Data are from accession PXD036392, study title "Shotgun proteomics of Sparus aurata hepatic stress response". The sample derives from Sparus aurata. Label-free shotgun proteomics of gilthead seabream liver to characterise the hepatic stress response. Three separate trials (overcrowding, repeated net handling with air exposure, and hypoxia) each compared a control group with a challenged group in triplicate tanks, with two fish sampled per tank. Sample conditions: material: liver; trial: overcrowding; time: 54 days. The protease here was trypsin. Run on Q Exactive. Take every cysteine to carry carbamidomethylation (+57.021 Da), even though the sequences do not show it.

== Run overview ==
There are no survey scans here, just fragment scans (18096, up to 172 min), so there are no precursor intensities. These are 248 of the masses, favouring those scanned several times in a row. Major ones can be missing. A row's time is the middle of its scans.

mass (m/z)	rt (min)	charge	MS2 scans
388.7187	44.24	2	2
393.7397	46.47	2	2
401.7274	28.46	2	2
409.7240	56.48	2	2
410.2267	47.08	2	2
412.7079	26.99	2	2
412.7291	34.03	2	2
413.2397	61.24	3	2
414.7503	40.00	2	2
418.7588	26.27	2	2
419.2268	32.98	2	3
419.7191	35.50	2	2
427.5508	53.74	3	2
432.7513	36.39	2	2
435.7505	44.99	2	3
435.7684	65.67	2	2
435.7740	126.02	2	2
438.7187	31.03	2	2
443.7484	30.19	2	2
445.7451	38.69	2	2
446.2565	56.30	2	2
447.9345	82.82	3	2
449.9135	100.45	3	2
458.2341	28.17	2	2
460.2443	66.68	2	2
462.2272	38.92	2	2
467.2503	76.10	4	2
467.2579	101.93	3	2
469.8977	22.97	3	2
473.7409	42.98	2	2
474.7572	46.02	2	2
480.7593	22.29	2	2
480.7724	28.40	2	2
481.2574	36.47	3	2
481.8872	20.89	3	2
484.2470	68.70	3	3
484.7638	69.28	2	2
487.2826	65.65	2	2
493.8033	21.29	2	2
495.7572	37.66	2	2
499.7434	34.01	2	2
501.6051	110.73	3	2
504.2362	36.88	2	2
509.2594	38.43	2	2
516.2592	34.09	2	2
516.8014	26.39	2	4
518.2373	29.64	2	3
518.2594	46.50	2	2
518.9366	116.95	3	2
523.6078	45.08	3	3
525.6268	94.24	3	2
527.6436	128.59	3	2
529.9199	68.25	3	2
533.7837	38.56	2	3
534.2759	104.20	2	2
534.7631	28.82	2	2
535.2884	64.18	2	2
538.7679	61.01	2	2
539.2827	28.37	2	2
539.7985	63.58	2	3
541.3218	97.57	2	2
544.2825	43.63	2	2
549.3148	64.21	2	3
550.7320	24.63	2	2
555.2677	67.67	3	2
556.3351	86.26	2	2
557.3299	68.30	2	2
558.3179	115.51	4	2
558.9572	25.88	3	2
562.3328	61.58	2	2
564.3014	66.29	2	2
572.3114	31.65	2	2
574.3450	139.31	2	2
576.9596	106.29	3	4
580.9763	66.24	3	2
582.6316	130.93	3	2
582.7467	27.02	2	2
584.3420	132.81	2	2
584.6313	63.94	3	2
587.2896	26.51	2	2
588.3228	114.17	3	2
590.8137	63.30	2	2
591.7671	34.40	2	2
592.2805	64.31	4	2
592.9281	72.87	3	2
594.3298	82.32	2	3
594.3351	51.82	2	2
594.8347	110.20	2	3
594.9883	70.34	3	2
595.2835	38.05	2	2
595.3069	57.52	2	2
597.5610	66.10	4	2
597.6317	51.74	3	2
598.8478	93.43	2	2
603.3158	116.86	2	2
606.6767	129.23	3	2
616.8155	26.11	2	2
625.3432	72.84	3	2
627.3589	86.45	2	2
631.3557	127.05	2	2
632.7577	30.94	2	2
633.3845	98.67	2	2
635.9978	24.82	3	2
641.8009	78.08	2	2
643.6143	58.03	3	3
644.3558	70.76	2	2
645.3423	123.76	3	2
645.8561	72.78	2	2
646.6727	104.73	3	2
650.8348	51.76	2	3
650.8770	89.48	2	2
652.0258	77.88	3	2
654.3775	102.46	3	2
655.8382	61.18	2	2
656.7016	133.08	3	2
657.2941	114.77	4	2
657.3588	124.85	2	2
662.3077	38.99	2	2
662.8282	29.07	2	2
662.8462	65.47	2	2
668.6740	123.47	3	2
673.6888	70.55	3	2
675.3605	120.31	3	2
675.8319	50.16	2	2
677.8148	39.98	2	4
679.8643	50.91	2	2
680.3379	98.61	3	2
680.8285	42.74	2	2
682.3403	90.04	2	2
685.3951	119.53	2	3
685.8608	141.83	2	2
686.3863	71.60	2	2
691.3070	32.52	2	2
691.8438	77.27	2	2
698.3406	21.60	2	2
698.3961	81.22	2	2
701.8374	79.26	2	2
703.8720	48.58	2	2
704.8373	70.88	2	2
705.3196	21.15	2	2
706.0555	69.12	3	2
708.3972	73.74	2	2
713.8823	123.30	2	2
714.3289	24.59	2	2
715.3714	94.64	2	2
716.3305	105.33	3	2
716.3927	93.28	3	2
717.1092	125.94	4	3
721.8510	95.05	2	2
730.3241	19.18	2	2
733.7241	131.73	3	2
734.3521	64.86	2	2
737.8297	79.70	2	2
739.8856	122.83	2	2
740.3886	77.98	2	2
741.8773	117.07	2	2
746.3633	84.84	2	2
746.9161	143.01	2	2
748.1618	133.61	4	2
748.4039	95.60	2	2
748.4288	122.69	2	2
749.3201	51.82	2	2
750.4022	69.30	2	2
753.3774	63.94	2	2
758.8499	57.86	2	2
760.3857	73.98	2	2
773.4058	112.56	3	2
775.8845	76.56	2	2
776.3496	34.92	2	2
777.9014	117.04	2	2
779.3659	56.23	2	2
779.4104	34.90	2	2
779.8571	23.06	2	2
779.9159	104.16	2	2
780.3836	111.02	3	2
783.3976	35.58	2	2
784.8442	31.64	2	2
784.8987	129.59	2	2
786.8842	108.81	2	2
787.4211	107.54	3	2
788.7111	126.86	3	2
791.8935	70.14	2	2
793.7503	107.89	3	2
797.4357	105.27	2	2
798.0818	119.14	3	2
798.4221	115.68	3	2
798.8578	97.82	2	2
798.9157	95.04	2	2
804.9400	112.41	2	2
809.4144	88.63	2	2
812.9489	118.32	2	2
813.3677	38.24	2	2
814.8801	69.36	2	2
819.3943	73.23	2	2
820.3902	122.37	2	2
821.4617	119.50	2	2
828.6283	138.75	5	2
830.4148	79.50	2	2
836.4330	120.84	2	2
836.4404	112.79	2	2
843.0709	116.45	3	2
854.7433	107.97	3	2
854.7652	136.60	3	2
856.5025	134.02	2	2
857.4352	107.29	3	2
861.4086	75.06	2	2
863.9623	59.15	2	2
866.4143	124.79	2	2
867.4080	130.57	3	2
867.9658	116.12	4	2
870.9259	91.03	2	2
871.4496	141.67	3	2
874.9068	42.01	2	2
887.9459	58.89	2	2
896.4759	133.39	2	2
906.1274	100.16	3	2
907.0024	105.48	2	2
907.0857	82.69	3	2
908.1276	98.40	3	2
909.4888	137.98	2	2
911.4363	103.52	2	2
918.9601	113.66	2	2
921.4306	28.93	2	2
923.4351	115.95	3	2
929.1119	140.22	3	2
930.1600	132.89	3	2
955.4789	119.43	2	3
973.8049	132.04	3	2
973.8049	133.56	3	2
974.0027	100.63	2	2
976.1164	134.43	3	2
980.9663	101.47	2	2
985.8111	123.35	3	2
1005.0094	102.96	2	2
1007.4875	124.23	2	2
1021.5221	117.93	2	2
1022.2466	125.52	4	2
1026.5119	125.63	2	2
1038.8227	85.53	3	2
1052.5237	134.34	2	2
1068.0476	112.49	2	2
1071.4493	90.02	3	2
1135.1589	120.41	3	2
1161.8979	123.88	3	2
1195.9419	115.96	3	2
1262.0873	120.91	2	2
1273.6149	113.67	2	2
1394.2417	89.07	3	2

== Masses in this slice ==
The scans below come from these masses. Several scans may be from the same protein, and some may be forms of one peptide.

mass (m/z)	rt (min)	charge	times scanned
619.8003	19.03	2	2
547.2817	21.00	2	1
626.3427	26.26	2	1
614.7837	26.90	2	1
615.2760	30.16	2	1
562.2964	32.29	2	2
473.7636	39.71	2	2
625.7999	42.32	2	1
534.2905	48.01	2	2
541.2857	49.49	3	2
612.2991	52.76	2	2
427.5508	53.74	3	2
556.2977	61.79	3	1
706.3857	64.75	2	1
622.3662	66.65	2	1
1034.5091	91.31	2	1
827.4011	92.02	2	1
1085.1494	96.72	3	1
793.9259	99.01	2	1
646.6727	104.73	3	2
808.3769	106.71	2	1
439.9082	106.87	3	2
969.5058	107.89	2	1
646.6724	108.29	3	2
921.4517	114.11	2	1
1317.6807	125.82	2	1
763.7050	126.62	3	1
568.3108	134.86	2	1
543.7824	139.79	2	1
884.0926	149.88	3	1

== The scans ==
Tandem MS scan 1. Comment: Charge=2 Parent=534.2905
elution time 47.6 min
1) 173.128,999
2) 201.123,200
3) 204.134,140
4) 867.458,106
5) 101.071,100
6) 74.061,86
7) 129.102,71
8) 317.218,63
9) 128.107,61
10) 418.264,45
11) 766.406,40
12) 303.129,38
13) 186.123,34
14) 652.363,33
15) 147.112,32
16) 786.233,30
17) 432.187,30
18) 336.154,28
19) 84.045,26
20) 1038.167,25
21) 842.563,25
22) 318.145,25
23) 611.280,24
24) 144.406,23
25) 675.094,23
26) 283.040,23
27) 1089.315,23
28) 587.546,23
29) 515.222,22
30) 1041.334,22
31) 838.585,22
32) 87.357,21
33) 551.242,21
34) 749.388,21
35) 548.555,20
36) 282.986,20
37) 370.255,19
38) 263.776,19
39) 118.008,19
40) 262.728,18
Interpreted peaks:
- y1, 147.112
- y2, 204.134
- y3, 317.218
- y4, 418.264
- y6, 652.363
- y7, 766.406
- y8, 867.458
- b2, 201.123
- y1-H2O, 129.102
- y2-H2O, 186.123
- y7-NH3, 749.388
- a1, 74.061
- a2, 173.128
- int(TNS), 303.129
- int(SFT-H2O), 318.145
- int(SFT), 336.154
Top hit: TVTNSFTIGK (99%)

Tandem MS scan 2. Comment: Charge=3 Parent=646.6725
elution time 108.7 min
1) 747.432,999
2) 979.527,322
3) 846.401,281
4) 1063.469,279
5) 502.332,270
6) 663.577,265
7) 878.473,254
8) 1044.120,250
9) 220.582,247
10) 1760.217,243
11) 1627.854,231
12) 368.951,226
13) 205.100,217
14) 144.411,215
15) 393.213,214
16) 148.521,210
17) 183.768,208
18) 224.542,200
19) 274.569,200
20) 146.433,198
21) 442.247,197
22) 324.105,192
Interpreted peaks:
- y4, 502.332
- y7, 747.432
- y8, 878.473
- y9, 979.527
- b8, 846.401
Top hit: KGGEMIETLTMGSTTLIR (90%)

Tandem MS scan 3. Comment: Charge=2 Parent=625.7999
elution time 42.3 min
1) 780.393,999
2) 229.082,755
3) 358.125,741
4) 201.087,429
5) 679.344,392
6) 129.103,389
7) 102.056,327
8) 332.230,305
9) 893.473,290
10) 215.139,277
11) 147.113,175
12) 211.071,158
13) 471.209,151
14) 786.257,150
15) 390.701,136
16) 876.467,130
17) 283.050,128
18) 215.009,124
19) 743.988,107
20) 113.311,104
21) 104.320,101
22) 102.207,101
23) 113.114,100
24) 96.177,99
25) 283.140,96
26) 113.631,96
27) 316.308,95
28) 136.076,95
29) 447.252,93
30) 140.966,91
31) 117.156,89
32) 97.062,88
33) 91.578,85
Interpreted peaks:
- y1, 147.113
- y3, 332.230
- y4, 447.252
- y6, 679.344
- y7, 780.393
- y7^2+, 390.701
- y8, 893.473
- b2, 229.082
- b3, 358.125
- b4, 471.209
- y1-H2O, 129.103
- b2-H2O, 211.071
- a2, 201.087
- int(IT), 215.139
- immonium E, 102.056
Top hit: (+27.99)-EAEITTMDGKK (85%)

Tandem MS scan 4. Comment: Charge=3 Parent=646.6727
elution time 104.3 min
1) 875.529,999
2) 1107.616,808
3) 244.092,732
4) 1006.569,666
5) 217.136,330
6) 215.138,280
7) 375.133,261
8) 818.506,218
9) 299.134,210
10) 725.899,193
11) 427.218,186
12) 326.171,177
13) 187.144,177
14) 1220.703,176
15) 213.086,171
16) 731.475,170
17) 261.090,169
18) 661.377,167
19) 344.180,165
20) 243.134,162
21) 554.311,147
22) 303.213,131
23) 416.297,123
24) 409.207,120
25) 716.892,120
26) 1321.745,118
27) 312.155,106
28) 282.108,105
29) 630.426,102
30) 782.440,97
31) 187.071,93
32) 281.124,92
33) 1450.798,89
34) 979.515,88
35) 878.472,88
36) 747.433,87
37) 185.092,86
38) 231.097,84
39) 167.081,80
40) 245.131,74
Interpreted peaks:
- y2, 303.213
- y3, 416.297
- y5, 630.426
- y6, 731.475
- y7, 818.506
- y8, 875.529
- y9, 1006.569
- y10, 1107.616
- y10^2+, 554.311
- y11, 1220.703
- y12, 1321.745
- y12^2+, 661.377
- y13, 1450.798
- y13^2+, 725.899
- y14^2+, 782.440
- b3, 244.092
- b4, 375.133
- y13-H2O^2+, 716.892
- int(GE), 187.071
- int(TL-CO), 187.144
- int(ET-H2O), 213.086
- int(TL), 215.138
- int(MI-CO), 217.136
- int(ET), 231.097
- int(IE), 243.134
- int(MI), 245.131
- int(EM), 261.090
- int(IET-H2O), 326.171
- int(IET), 344.180
Top hit: GGEMIETLTMGSTTLIRK (99%)

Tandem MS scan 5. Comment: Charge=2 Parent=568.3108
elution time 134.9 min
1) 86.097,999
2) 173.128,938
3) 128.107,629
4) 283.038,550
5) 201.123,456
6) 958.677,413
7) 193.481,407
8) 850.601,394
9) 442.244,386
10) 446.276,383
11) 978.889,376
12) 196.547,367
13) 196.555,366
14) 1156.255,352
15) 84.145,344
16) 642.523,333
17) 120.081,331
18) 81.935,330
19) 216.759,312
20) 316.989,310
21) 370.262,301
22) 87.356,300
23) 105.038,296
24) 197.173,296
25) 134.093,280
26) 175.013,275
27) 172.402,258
Interpreted peaks:
- y3, 446.276
- b2, 201.123
- a2, 173.128
- immonium L/I, 86.097
- immonium F, 120.081
Top hit: VTNFLDWIK (90%)

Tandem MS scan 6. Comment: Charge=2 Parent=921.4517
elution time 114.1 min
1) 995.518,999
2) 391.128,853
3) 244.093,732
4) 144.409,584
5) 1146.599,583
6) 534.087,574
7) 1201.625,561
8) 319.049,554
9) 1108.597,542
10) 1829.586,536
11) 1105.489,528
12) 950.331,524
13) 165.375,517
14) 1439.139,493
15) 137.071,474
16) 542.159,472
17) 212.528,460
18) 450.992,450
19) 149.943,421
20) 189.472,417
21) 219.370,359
Interpreted peaks:
- y9, 995.518
- y10, 1108.597
- b3, 244.093
- b4, 391.128
Top hit: GGEM(+15.99)IETLTM(+15.99)GSTTLIR (90%)

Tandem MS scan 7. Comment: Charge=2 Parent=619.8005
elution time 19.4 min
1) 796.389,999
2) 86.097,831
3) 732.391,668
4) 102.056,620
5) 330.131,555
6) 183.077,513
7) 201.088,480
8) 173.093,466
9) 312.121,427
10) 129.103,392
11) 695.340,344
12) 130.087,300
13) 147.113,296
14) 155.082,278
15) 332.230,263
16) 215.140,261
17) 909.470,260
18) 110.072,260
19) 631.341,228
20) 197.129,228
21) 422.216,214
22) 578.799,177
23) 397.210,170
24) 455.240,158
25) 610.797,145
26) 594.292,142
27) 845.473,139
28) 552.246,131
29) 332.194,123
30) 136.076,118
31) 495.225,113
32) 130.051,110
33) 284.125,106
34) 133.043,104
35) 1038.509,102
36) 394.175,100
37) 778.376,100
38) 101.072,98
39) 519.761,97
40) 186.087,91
Interpreted peaks:
- y1, 147.113
- y3, 332.230
- y5, 594.292
- y6, 695.340
- y7, 796.389
- y8, 909.470
- y8^2+, 455.240
- y9, 1038.509
- y9^2+, 519.761
- b2, 201.088
- b3, 330.131
- y1-H2O, 129.103
- y1-NH3, 130.087
- y6-CH4SO, 631.341
- y7-CH4SO, 732.391
- y7-H2O, 778.376
- y8-CH4SO, 845.473
- b2-H2O, 183.077
- b3-H2O, 312.121
- a1, 102.056
- a2, 173.093
- p-H2O^2+, 610.797
- int(IT-H2O), 197.129
- int(IT), 215.140
- immonium L/I, 86.097
Top hit: EAEITTM(+15.99)DGKK (99%)

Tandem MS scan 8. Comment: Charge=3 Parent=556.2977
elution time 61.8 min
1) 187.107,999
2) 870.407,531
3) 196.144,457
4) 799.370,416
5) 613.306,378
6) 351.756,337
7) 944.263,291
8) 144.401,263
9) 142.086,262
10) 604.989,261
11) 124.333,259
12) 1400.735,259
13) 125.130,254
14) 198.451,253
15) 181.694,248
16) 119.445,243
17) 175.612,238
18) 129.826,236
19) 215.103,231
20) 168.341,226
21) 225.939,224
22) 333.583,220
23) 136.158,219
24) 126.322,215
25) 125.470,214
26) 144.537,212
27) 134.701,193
Interpreted peaks: nothing assigned
Top hit: unknown

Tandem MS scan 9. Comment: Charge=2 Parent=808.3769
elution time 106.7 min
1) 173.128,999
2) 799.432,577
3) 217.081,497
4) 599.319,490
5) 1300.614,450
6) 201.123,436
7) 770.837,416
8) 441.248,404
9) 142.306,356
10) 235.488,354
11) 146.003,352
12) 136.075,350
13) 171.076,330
Interpreted peaks:
- y3, 441.248
- y5, 599.319
- y7, 799.432
- y11, 1300.614
- b2, 201.123
- a2, 173.128
- int(TD), 217.081
Top hit: VTDEENESLSAFFK (90%)

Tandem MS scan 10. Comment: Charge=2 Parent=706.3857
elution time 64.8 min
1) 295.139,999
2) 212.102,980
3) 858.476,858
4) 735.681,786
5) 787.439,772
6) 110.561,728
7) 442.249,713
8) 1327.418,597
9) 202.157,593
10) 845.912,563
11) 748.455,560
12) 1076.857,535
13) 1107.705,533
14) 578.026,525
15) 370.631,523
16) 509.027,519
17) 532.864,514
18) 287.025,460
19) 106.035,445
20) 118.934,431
Interpreted peaks:
- y8, 787.439
- y9, 858.476
- b2, 212.102
- b3-H2O, 295.139
Top hit: NPTLQAGGINIASR (60%)

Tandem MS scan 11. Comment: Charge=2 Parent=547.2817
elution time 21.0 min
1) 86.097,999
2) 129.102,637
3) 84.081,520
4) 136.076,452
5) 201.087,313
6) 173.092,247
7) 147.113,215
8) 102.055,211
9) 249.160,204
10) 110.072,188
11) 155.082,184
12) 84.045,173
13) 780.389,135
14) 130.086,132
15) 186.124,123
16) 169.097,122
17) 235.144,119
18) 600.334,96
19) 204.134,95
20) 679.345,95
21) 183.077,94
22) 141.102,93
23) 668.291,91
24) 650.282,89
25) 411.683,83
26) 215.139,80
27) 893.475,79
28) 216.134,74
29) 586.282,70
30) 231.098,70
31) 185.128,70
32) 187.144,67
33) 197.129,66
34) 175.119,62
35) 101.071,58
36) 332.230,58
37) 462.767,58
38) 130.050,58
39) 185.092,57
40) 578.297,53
Against scan 7, this peptide measures about 145.04 Da lighter. The peaks in common include scan 7's y1 and y3. Shifted by that mass: scan 7's y9 to 893.475 (y8 here).
Interpreted peaks:
- y1, 147.113
- y3, 332.230
- y5, 578.297
- y6, 679.345
- y7, 780.389
- y8, 893.475
- b2, 201.087
- y1-H2O, 129.102
- y1-NH3, 130.086
- b2-H2O, 183.077
- a2, 173.092
- immonium E-H2O, 84.045
- immonium K-NH3, 84.081
- immonium L/I, 86.097
- immonium E, 102.055
Top hit: AEITTMDGKK (98%)

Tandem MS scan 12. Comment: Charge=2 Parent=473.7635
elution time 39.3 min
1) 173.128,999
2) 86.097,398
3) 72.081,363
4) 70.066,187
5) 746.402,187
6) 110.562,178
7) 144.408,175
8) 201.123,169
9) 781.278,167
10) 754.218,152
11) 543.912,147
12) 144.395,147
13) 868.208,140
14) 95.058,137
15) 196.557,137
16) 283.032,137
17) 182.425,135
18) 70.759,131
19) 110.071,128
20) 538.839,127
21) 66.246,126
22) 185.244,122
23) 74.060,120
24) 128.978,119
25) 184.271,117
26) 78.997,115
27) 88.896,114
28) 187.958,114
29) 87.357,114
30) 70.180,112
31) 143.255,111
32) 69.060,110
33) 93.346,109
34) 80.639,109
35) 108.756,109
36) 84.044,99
Interpreted peaks: nothing assigned
Top hit: unassigned

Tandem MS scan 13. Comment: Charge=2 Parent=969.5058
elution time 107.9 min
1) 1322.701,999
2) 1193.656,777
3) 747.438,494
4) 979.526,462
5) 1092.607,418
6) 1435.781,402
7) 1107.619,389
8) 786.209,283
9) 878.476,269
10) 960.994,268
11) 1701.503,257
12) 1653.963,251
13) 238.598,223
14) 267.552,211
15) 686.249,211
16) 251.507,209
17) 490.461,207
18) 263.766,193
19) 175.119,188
The same neutral mass as scan 2, in a different charge state. The peaks in common include scan 2's y7, y8 and y9.
Interpreted peaks:
- y1, 175.119
- y7, 747.438
- y8, 878.476
- y9, 979.526
- y10, 1092.607
- y11, 1193.656
- y12, 1322.701
- y13, 1435.781
- p-NH3^2+, 960.994
Top hit: KGGEMIETLTMGSTTLIR (90%)

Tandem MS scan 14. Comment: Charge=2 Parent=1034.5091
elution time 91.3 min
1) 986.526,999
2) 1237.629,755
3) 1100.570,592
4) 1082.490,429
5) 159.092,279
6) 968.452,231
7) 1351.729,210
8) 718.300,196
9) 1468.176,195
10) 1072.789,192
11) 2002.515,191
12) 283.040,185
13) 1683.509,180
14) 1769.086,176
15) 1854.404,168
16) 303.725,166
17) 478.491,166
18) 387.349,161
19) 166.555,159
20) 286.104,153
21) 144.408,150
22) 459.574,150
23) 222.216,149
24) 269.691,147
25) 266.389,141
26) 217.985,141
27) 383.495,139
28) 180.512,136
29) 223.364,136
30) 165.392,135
Interpreted peaks:
- y9, 986.526
- y10, 1100.570
- y11, 1237.629
- b6, 718.300
- b8, 968.452
- b9, 1082.490
- b3-H2O, 286.104
- immonium W, 159.092
Top hit: SSEWLDIHNPATNEVISR (60%)

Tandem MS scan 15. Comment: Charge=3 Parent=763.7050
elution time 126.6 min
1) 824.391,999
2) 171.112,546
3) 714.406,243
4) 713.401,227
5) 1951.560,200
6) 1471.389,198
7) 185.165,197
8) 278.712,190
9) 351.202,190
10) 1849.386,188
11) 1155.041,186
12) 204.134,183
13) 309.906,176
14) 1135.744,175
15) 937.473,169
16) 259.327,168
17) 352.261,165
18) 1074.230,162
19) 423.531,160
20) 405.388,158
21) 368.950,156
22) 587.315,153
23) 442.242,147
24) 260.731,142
Interpreted peaks:
- y2, 204.134
- y3, 351.202
- y7, 824.391
- y8, 937.473
- b2, 171.112
Top hit: VAESLADDVDSHIIPFNDFGK (90%)

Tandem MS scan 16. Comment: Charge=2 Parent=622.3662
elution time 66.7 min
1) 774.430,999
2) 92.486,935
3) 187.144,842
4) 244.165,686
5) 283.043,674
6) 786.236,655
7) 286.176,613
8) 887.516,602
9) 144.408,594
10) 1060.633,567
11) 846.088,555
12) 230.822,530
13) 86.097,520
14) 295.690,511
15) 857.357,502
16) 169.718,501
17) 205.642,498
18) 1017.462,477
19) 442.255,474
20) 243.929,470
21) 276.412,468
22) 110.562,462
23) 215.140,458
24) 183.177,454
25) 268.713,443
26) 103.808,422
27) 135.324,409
Interpreted peaks:
- y7, 774.430
- y8, 887.516
- b2, 215.140
- b3, 286.176
- a2, 187.144
- immonium L/I, 86.097
Top hit: TLAALPTTSLQK (90%)

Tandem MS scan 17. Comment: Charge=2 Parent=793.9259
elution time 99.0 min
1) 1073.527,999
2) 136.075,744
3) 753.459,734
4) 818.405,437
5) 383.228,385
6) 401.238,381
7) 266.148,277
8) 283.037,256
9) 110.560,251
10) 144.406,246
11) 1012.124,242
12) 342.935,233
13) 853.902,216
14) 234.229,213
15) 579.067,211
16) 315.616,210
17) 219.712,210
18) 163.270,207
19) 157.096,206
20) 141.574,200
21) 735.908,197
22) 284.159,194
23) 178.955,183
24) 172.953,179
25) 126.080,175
Interpreted peaks:
- y7, 818.405
- y10, 1073.527
- b4, 401.238
- b3-H2O, 284.159
- b4-H2O, 383.228
Top hit: LTSVLPSAPDMSQLK (60%)

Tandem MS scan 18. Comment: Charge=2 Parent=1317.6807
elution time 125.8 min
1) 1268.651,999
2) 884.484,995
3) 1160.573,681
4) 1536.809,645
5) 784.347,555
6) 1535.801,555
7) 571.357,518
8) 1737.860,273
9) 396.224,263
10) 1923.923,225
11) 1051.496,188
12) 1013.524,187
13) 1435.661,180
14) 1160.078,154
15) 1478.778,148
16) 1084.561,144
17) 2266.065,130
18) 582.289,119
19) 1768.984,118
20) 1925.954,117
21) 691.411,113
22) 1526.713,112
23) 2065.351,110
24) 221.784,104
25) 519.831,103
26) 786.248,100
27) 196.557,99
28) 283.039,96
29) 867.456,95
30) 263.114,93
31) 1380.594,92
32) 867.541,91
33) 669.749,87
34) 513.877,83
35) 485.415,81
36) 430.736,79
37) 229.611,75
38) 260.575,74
Interpreted peaks: nothing assigned
Top hit: no reliable match

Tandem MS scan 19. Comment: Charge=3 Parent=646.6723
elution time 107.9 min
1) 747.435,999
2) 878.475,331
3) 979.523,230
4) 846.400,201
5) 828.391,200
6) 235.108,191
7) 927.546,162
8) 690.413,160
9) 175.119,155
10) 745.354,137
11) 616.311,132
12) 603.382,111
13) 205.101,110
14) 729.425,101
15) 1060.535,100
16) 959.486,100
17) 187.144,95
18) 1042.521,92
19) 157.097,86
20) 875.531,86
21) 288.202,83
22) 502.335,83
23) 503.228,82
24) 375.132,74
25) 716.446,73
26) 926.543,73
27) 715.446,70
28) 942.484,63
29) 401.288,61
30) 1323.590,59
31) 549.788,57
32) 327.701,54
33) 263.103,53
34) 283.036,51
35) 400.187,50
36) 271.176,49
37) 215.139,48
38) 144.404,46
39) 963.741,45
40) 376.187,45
The same precursor as scan 2. Shared peaks include that scan's b8, y4, y7, y8 and y9.
Interpreted peaks:
- y1, 175.119
- y2, 288.202
- y3, 401.288
- y4, 502.335
- y5, 603.382
- y6, 690.413
- y7, 747.435
- y8, 878.475
- y9, 979.523
- b5, 503.228
- b6, 616.311
- b7, 745.354
- b8, 846.400
- b9, 959.486
- b10, 1060.535
- y2-NH3, 271.176
- y7-H2O, 729.425
- b8-H2O, 828.391
- b10-H2O, 1042.521
- int(TL-CO), 187.144
- int(TL), 215.139
- int(GGEM), 375.132
Top hit: KGGEMIETLTMGSTTLIR (99%)

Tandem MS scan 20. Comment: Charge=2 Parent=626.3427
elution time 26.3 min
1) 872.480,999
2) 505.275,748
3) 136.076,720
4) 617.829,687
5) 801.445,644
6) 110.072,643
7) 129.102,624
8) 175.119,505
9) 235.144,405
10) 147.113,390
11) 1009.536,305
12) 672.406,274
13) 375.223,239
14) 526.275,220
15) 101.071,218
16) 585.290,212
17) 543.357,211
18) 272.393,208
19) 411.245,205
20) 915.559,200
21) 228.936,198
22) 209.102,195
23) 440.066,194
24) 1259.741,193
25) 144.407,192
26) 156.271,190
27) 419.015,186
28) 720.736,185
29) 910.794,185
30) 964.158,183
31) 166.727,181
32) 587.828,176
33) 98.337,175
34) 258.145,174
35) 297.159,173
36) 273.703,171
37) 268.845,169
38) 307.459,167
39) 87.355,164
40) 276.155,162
Interpreted peaks:
- y1, 175.119
- y5, 543.357
- y6, 672.406
- y7, 801.445
- y8, 872.480
- y9, 1009.536
- y9^2+, 505.275
- p-NH3^2+, 617.829
- int(HA), 209.102
- immonium H, 110.072
Top hit: KNHAEELAALR (99%)

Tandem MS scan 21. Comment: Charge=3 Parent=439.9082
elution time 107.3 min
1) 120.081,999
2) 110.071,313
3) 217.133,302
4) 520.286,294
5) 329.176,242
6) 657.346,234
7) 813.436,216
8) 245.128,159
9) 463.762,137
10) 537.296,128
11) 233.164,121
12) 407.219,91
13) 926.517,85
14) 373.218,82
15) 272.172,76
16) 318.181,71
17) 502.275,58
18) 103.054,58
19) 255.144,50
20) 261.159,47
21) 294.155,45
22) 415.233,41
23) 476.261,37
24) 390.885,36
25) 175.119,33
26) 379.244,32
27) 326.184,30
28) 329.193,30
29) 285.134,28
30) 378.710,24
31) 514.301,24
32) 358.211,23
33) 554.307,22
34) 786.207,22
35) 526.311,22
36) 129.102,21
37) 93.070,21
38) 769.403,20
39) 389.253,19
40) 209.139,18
Interpreted peaks:
- y1, 175.119
- y2, 272.172
- y3, 373.218
- y4, 520.286
- y5, 657.346
- y5^2+, 329.176
- y6^2+, 378.710
- y7, 813.436
- y7^2+, 407.219
- y8, 926.517
- y8^2+, 463.762
- y9^2+, 537.296
- y10^3+, 390.885
- b2, 245.128
- y2-NH3, 255.144
- y4-H2O, 502.275
- a2, 217.133
- int(FL-CO), 233.164
- int(FL), 261.159
- int(HF), 285.134
- int(GVH), 294.155
- int(FLG), 318.181
- int(PFL), 358.211
- int(PFLG), 415.233
- int(PFLGV), 514.301
- immonium H, 110.071
- immonium F, 120.081
Top hit: FPFLGVHFTPR (99%)

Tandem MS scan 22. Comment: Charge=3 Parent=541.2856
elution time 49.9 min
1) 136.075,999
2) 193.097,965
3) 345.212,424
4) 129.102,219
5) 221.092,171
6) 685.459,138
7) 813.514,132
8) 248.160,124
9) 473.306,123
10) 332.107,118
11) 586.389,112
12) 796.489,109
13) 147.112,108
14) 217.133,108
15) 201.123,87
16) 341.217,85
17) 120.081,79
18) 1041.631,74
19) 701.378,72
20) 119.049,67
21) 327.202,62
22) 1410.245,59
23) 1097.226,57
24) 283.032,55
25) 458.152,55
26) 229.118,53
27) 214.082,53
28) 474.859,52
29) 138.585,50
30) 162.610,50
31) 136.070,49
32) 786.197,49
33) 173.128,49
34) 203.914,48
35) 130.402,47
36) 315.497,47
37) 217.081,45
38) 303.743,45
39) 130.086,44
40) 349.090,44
Interpreted peaks:
- y1, 147.112
- y2, 248.160
- y3, 345.212
- y4, 473.306
- y5, 586.389
- y6, 685.459
- y7, 813.514
- y9, 1041.631
- y13^2+, 701.378
- b2, 221.092
- y1-H2O, 129.102
- y1-NH3, 130.086
- y3-H2O, 327.202
- y7-NH3, 796.489
- a2, 193.097
- int(DI-CO), 201.123
- int(SE), 217.081
- int(DI), 229.118
- int(SED), 332.107
- int(IQV), 341.217
- immonium Y, 136.075
Top hit: GYGSSEDIQVLKPTK (99%)

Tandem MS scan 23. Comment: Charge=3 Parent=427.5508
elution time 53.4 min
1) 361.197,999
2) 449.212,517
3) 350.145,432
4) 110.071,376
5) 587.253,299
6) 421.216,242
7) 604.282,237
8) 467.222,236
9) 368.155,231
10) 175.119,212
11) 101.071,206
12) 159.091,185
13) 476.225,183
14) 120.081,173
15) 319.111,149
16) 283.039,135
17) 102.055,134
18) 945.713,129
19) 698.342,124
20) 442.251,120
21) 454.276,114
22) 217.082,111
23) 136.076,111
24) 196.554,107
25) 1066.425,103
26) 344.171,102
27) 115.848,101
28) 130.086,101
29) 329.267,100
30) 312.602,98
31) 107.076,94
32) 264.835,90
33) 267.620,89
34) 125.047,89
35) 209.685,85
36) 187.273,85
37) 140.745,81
Interpreted peaks:
- y1, 175.119
- y2, 361.197
- y3, 476.225
- y4, 604.282
- b3, 368.155
- b4, 467.222
- y2-NH3, 344.171
- y4-NH3, 587.253
- b3-H2O, 350.145
- b4-H2O, 449.212
- a1, 102.055
- immonium Q, 101.071
- immonium H, 110.071
- immonium W, 159.091
Top hit: ETHVPLQDWR (99%)

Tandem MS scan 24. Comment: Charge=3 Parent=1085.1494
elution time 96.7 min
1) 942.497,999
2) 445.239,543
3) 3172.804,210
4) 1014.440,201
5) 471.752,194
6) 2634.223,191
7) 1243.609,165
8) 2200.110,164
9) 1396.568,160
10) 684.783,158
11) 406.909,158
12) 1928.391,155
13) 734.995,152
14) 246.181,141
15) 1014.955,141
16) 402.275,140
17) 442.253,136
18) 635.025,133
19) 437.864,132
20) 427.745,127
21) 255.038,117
Interpreted peaks:
- y4, 445.239
- y9, 942.497
- y9^2+, 471.752
- y19^2+, 1014.440
- y24, 2634.223
Top hit: QMEGSSFQFALYGEGYSEGQDPSQGKPNSK (60%)

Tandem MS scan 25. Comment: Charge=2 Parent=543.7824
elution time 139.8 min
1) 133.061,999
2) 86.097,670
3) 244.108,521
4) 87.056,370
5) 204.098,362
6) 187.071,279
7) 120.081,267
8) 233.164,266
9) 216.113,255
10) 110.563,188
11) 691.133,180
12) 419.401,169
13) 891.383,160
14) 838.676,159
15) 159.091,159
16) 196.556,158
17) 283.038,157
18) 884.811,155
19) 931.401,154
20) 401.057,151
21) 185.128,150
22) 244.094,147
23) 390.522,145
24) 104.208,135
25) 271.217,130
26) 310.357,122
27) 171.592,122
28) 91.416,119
Interpreted peaks:
- y1, 133.061
- y2, 204.098
- b2, 244.108
- y2-NH3, 187.071
- a2, 216.113
- int(LA), 185.128
- int(DQ), 244.094
- immonium L/I, 86.097
- immonium N, 87.056
- immonium W, 159.091
Top hit: GWVDQILAAN (90%)

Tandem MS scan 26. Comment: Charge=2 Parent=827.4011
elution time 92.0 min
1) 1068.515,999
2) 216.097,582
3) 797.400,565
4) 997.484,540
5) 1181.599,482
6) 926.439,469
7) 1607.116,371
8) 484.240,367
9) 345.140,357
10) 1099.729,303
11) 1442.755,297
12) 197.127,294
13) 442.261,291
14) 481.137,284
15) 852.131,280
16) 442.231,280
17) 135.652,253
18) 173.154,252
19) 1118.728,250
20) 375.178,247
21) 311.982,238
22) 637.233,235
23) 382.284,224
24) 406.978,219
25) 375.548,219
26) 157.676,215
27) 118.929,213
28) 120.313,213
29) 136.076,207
Interpreted peaks:
- y4, 484.240
- y7, 797.400
- y8, 926.439
- y9, 997.484
- y10, 1068.515
- y11, 1181.599
- b2, 216.097
- b3, 345.140
- int(EQLA), 442.231
- immonium Y, 136.076
Top hit: SQEQLAAELAEYSSK (99%)

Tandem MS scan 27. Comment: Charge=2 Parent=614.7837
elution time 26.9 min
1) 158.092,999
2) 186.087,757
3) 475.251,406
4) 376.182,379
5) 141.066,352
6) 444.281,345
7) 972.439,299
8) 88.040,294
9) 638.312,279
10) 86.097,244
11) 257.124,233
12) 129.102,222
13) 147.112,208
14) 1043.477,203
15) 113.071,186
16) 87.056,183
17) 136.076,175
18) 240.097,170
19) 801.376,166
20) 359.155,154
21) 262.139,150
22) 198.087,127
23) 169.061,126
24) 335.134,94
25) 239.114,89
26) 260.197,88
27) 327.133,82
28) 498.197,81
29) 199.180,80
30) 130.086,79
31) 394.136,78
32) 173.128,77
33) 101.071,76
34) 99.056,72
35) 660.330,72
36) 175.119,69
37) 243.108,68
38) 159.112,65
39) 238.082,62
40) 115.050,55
Interpreted peaks:
- y1, 147.112
- y2, 262.139
- y3, 376.182
- y4, 475.251
- y5, 638.312
- y6, 801.376
- y8, 972.439
- y9, 1043.477
- b2, 186.087
- b3, 257.124
- y1-H2O, 129.102
- y1-NH3, 130.086
- y3-NH3, 359.155
- b2-NH3, 169.061
- b3-H2O, 239.114
- b3-NH3, 240.097
- a1, 87.056
- a2, 158.092
- int(AGN), 243.108
- int(YY), 327.133
- int(GNY), 335.134
- int(GNYY), 498.197
- immonium D, 88.040
- immonium Y, 136.076
Top hit: NAAGNYYVNDK (99%)

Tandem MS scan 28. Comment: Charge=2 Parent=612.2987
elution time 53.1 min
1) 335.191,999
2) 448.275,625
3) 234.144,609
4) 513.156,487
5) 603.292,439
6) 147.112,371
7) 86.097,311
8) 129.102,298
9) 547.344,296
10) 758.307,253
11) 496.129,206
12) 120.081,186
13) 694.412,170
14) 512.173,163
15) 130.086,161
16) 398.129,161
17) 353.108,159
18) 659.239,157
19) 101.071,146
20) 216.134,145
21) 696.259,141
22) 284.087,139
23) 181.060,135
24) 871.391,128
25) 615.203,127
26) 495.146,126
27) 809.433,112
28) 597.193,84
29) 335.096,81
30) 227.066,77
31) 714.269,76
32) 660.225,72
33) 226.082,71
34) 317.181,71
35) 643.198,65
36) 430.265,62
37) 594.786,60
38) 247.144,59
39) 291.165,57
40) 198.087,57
Interpreted peaks:
- y1, 147.112
- y2, 234.144
- y3, 335.191
- y4, 448.275
- y5, 547.344
- y6, 694.412
- y7, 809.433
- y1-H2O, 129.102
- y1-NH3, 130.086
- y2-H2O, 216.134
- y3-H2O, 317.181
- y4-H2O, 430.265
- b2-H2O, 226.082
- b2-NH3, 227.066
- b3-NH3, 284.087
- b4-NH3, 398.129
- b5-H2O, 512.173
- b5-NH3, 513.156
- b6-H2O, 659.239
- b6-NH3, 660.225
- b7-H2O, 758.307
- b8-H2O, 871.391
- a1, 101.071
- p-H2O^2+, 603.292
- int(FV), 247.144
- immonium L/I, 86.097
- immonium F, 120.081
Top hit: QN(+0.98)GNDFVITSK (99%)

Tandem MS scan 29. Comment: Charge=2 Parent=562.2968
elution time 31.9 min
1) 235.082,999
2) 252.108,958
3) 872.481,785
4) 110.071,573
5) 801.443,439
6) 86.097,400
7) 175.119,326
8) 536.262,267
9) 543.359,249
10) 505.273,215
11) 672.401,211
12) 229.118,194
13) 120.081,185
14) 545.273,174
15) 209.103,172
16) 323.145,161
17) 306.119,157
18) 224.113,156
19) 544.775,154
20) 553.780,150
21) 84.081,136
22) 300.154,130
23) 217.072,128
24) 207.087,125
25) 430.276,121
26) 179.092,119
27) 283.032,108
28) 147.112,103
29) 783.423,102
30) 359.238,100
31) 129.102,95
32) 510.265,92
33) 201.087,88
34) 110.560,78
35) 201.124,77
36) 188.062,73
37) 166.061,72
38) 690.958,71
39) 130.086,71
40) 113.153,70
Compared with scan 20, the neutral mass is about 128.09 Da lighter. Shared peaks include that scan's y1, y5, y6, y7, y8 and y9^2+.
Interpreted peaks:
- y1, 175.119
- y3, 359.238
- y4, 430.276
- y5, 543.359
- y6, 672.401
- y7, 801.443
- y8, 872.481
- y9^2+, 505.273
- b2, 252.108
- b3, 323.145
- b2-NH3, 235.082
- b3-NH3, 306.119
- a2, 224.113
- p-NH3^2+, 553.780
- int(AE), 201.087
- int(HA), 209.103
- immonium L/I, 86.097
- immonium H, 110.071
Top hit: NHAEELAALR (99%)

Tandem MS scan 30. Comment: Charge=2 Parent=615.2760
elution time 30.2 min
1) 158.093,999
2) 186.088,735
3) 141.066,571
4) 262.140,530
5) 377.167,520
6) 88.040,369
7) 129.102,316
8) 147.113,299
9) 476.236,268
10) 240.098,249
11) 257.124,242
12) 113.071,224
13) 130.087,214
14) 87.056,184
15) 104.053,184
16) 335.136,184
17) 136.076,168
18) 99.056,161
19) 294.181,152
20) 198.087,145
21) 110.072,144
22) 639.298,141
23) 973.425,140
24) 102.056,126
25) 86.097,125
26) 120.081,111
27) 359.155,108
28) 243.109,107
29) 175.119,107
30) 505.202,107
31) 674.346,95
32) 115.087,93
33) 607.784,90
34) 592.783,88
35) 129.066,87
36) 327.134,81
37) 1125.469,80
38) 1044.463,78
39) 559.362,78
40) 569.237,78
Relative to scan 27, this peptide measures about 0.98 Da heavier. Shared peaks include that scan's b2, b3, y1 and y2. Moved by the same mass: scan 27's y3 to 377.167, y4 to 476.236, y5 to 639.298, y8 to 973.425, y9 to 1044.463.
Interpreted peaks:
- y1, 147.113
- y2, 262.140
- y3, 377.167
- y4, 476.236
- y5, 639.298
- y8, 973.425
- y9, 1044.463
- b2, 186.088
- b3, 257.124
- y1-H2O, 129.102
- y1-NH3, 130.087
- y3-H2O, 359.155
- b3-NH3, 240.098
- a1, 87.056
- a2, 158.093
- int(AG), 129.066
- int(AGN), 243.109
- int(YY), 327.134
- int(GNY), 335.136
- immonium D, 88.040
- immonium Y, 136.076
Top hit: NAAGNYYVN(+0.98)DK (99%)

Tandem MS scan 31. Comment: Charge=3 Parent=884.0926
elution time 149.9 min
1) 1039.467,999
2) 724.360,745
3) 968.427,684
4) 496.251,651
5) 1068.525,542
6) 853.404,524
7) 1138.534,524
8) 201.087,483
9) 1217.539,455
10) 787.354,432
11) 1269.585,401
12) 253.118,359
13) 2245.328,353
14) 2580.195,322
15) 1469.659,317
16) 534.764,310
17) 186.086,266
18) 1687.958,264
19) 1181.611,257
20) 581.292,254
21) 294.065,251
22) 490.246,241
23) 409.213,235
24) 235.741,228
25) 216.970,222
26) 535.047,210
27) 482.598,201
Interpreted peaks:
- y2, 253.118
- y3, 409.213
- y4, 496.251
- y6, 724.360
- y7, 853.404
- y8, 968.427
- y9, 1039.467
- y10, 1138.534
- y11, 1269.585
- y13, 1469.659
- b2, 186.086
- b12, 1068.525
- b13, 1181.611
- int(AE), 201.087
Top hit: NAPSPAATSSLAIAEMVADEVESRFS (90%)

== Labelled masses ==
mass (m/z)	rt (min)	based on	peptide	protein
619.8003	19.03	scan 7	EAEITTM(+15.99)DGKK	Fatty acid-binding protein, liver-type (Q4QY75)
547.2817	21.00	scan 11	AEITTMDGKK	Fatty acid-binding protein, liver-type (Q4QY75)
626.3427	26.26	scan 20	KNHAEELAALR	krt94 (or a close relative)
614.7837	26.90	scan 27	NAAGNYYVNDK	ALDH4A1
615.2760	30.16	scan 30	NAAGNYYVN(+0.98)DK	ALDH4A1
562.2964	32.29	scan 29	NHAEELAALR	krt94 (or a close relative)
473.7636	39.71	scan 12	unlabelled	-
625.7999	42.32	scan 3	(+27.99)-EAEITTMDGKK	Fatty acid-binding protein, liver-type (Q4QY75)
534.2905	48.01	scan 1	TVTNSFTIGK	Fatty acid-binding protein, liver-type (Q4QY75)
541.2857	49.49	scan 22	GYGSSEDIQVLKPTK	chymotrypsin (Q4QY74)
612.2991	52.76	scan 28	QN(+0.98)GNDFVITSK	Fatty acid-binding protein, liver-type (Q4QY75)
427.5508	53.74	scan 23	ETHVPLQDWR	ALDH4A1
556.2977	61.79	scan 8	unlabelled	-
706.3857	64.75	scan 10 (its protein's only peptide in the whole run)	NPTLQAGGINIASR (uncertain)	CLDN2, if the peptide is right (rests on one peptide)
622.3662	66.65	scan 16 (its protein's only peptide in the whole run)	TLAALPTTSLQK	SCRIB (rests on one peptide)
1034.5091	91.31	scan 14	SSEWLDIHNPATNEVISR (uncertain)	ALDH6A1, if the peptide is right
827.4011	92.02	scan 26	SQEQLAAELAEYSSK	EZR
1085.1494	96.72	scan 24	QMEGSSFQFALYGEGYSEGQDPSQGKPNSK (uncertain)	SCCPDH, if the peptide is right
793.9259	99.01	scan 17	LTSVLPSAPDMSQLK (uncertain)	ARFGAP3, if the peptide is right
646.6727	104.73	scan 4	GGEMIETLTMGSTTLIRK	Fatty acid-binding protein, liver-type (Q4QY75)
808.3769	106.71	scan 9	VTDEENESLSAFFK	G6PD
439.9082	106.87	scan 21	FPFLGVHFTPR	L2HGDH
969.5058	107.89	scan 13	KGGEMIETLTMGSTTLIR	Fatty acid-binding protein, liver-type (Q4QY75)
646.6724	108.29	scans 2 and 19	KGGEMIETLTMGSTTLIR	Fatty acid-binding protein, liver-type (Q4QY75)
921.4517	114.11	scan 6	GGEM(+15.99)IETLTM(+15.99)GSTTLIR	Fatty acid-binding protein, liver-type (Q4QY75)
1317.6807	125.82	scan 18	unlabelled	-
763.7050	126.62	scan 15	VAESLADDVDSHIIPFNDFGK	CPT1A
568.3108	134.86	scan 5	VTNFLDWIK	trypsin (A0A671WY39)
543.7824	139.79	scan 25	GWVDQILAAN	chymotrypsin (Q4QY74)
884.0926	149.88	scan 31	NAPSPAATSSLAIAEMVADEVESRFS	L2HGDH

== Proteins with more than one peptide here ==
- Scans 1, 2, 3, 4, 6, 7, 11, 13, 19 and 28: 7 peptides of Fatty acid-binding protein, liver-type (Q4QY75). These scans cover residues 43-53, 58-78 and 104-122 of its 126 residues.
- Scans 20 and 29: 2 peptides of Keratin 15 (krt94, A0A671TYG4). These scans cover residues 222-232 of its 416 residues.
- Scans 21 and 31: 2 peptides of L-2-hydroxyglutarate dehydrogenase, mitochondrial (L2HGDH, A0A671X3U8). These scans cover residues 317-327 and 446-471 of its 472 residues.
- Scans 22 and 25: 2 peptides of chymotrypsin (Q4QY74). These scans cover residues 51-65 and 214-223 of its 223 residues.
- Scans 23, 27 and 30: 2 peptides of L-glutamate gamma-semialdehyde dehydrogenase (ALDH4A1, A0A671VPN3). These scans cover residues 280-290 and 330-339 of its 344 residues.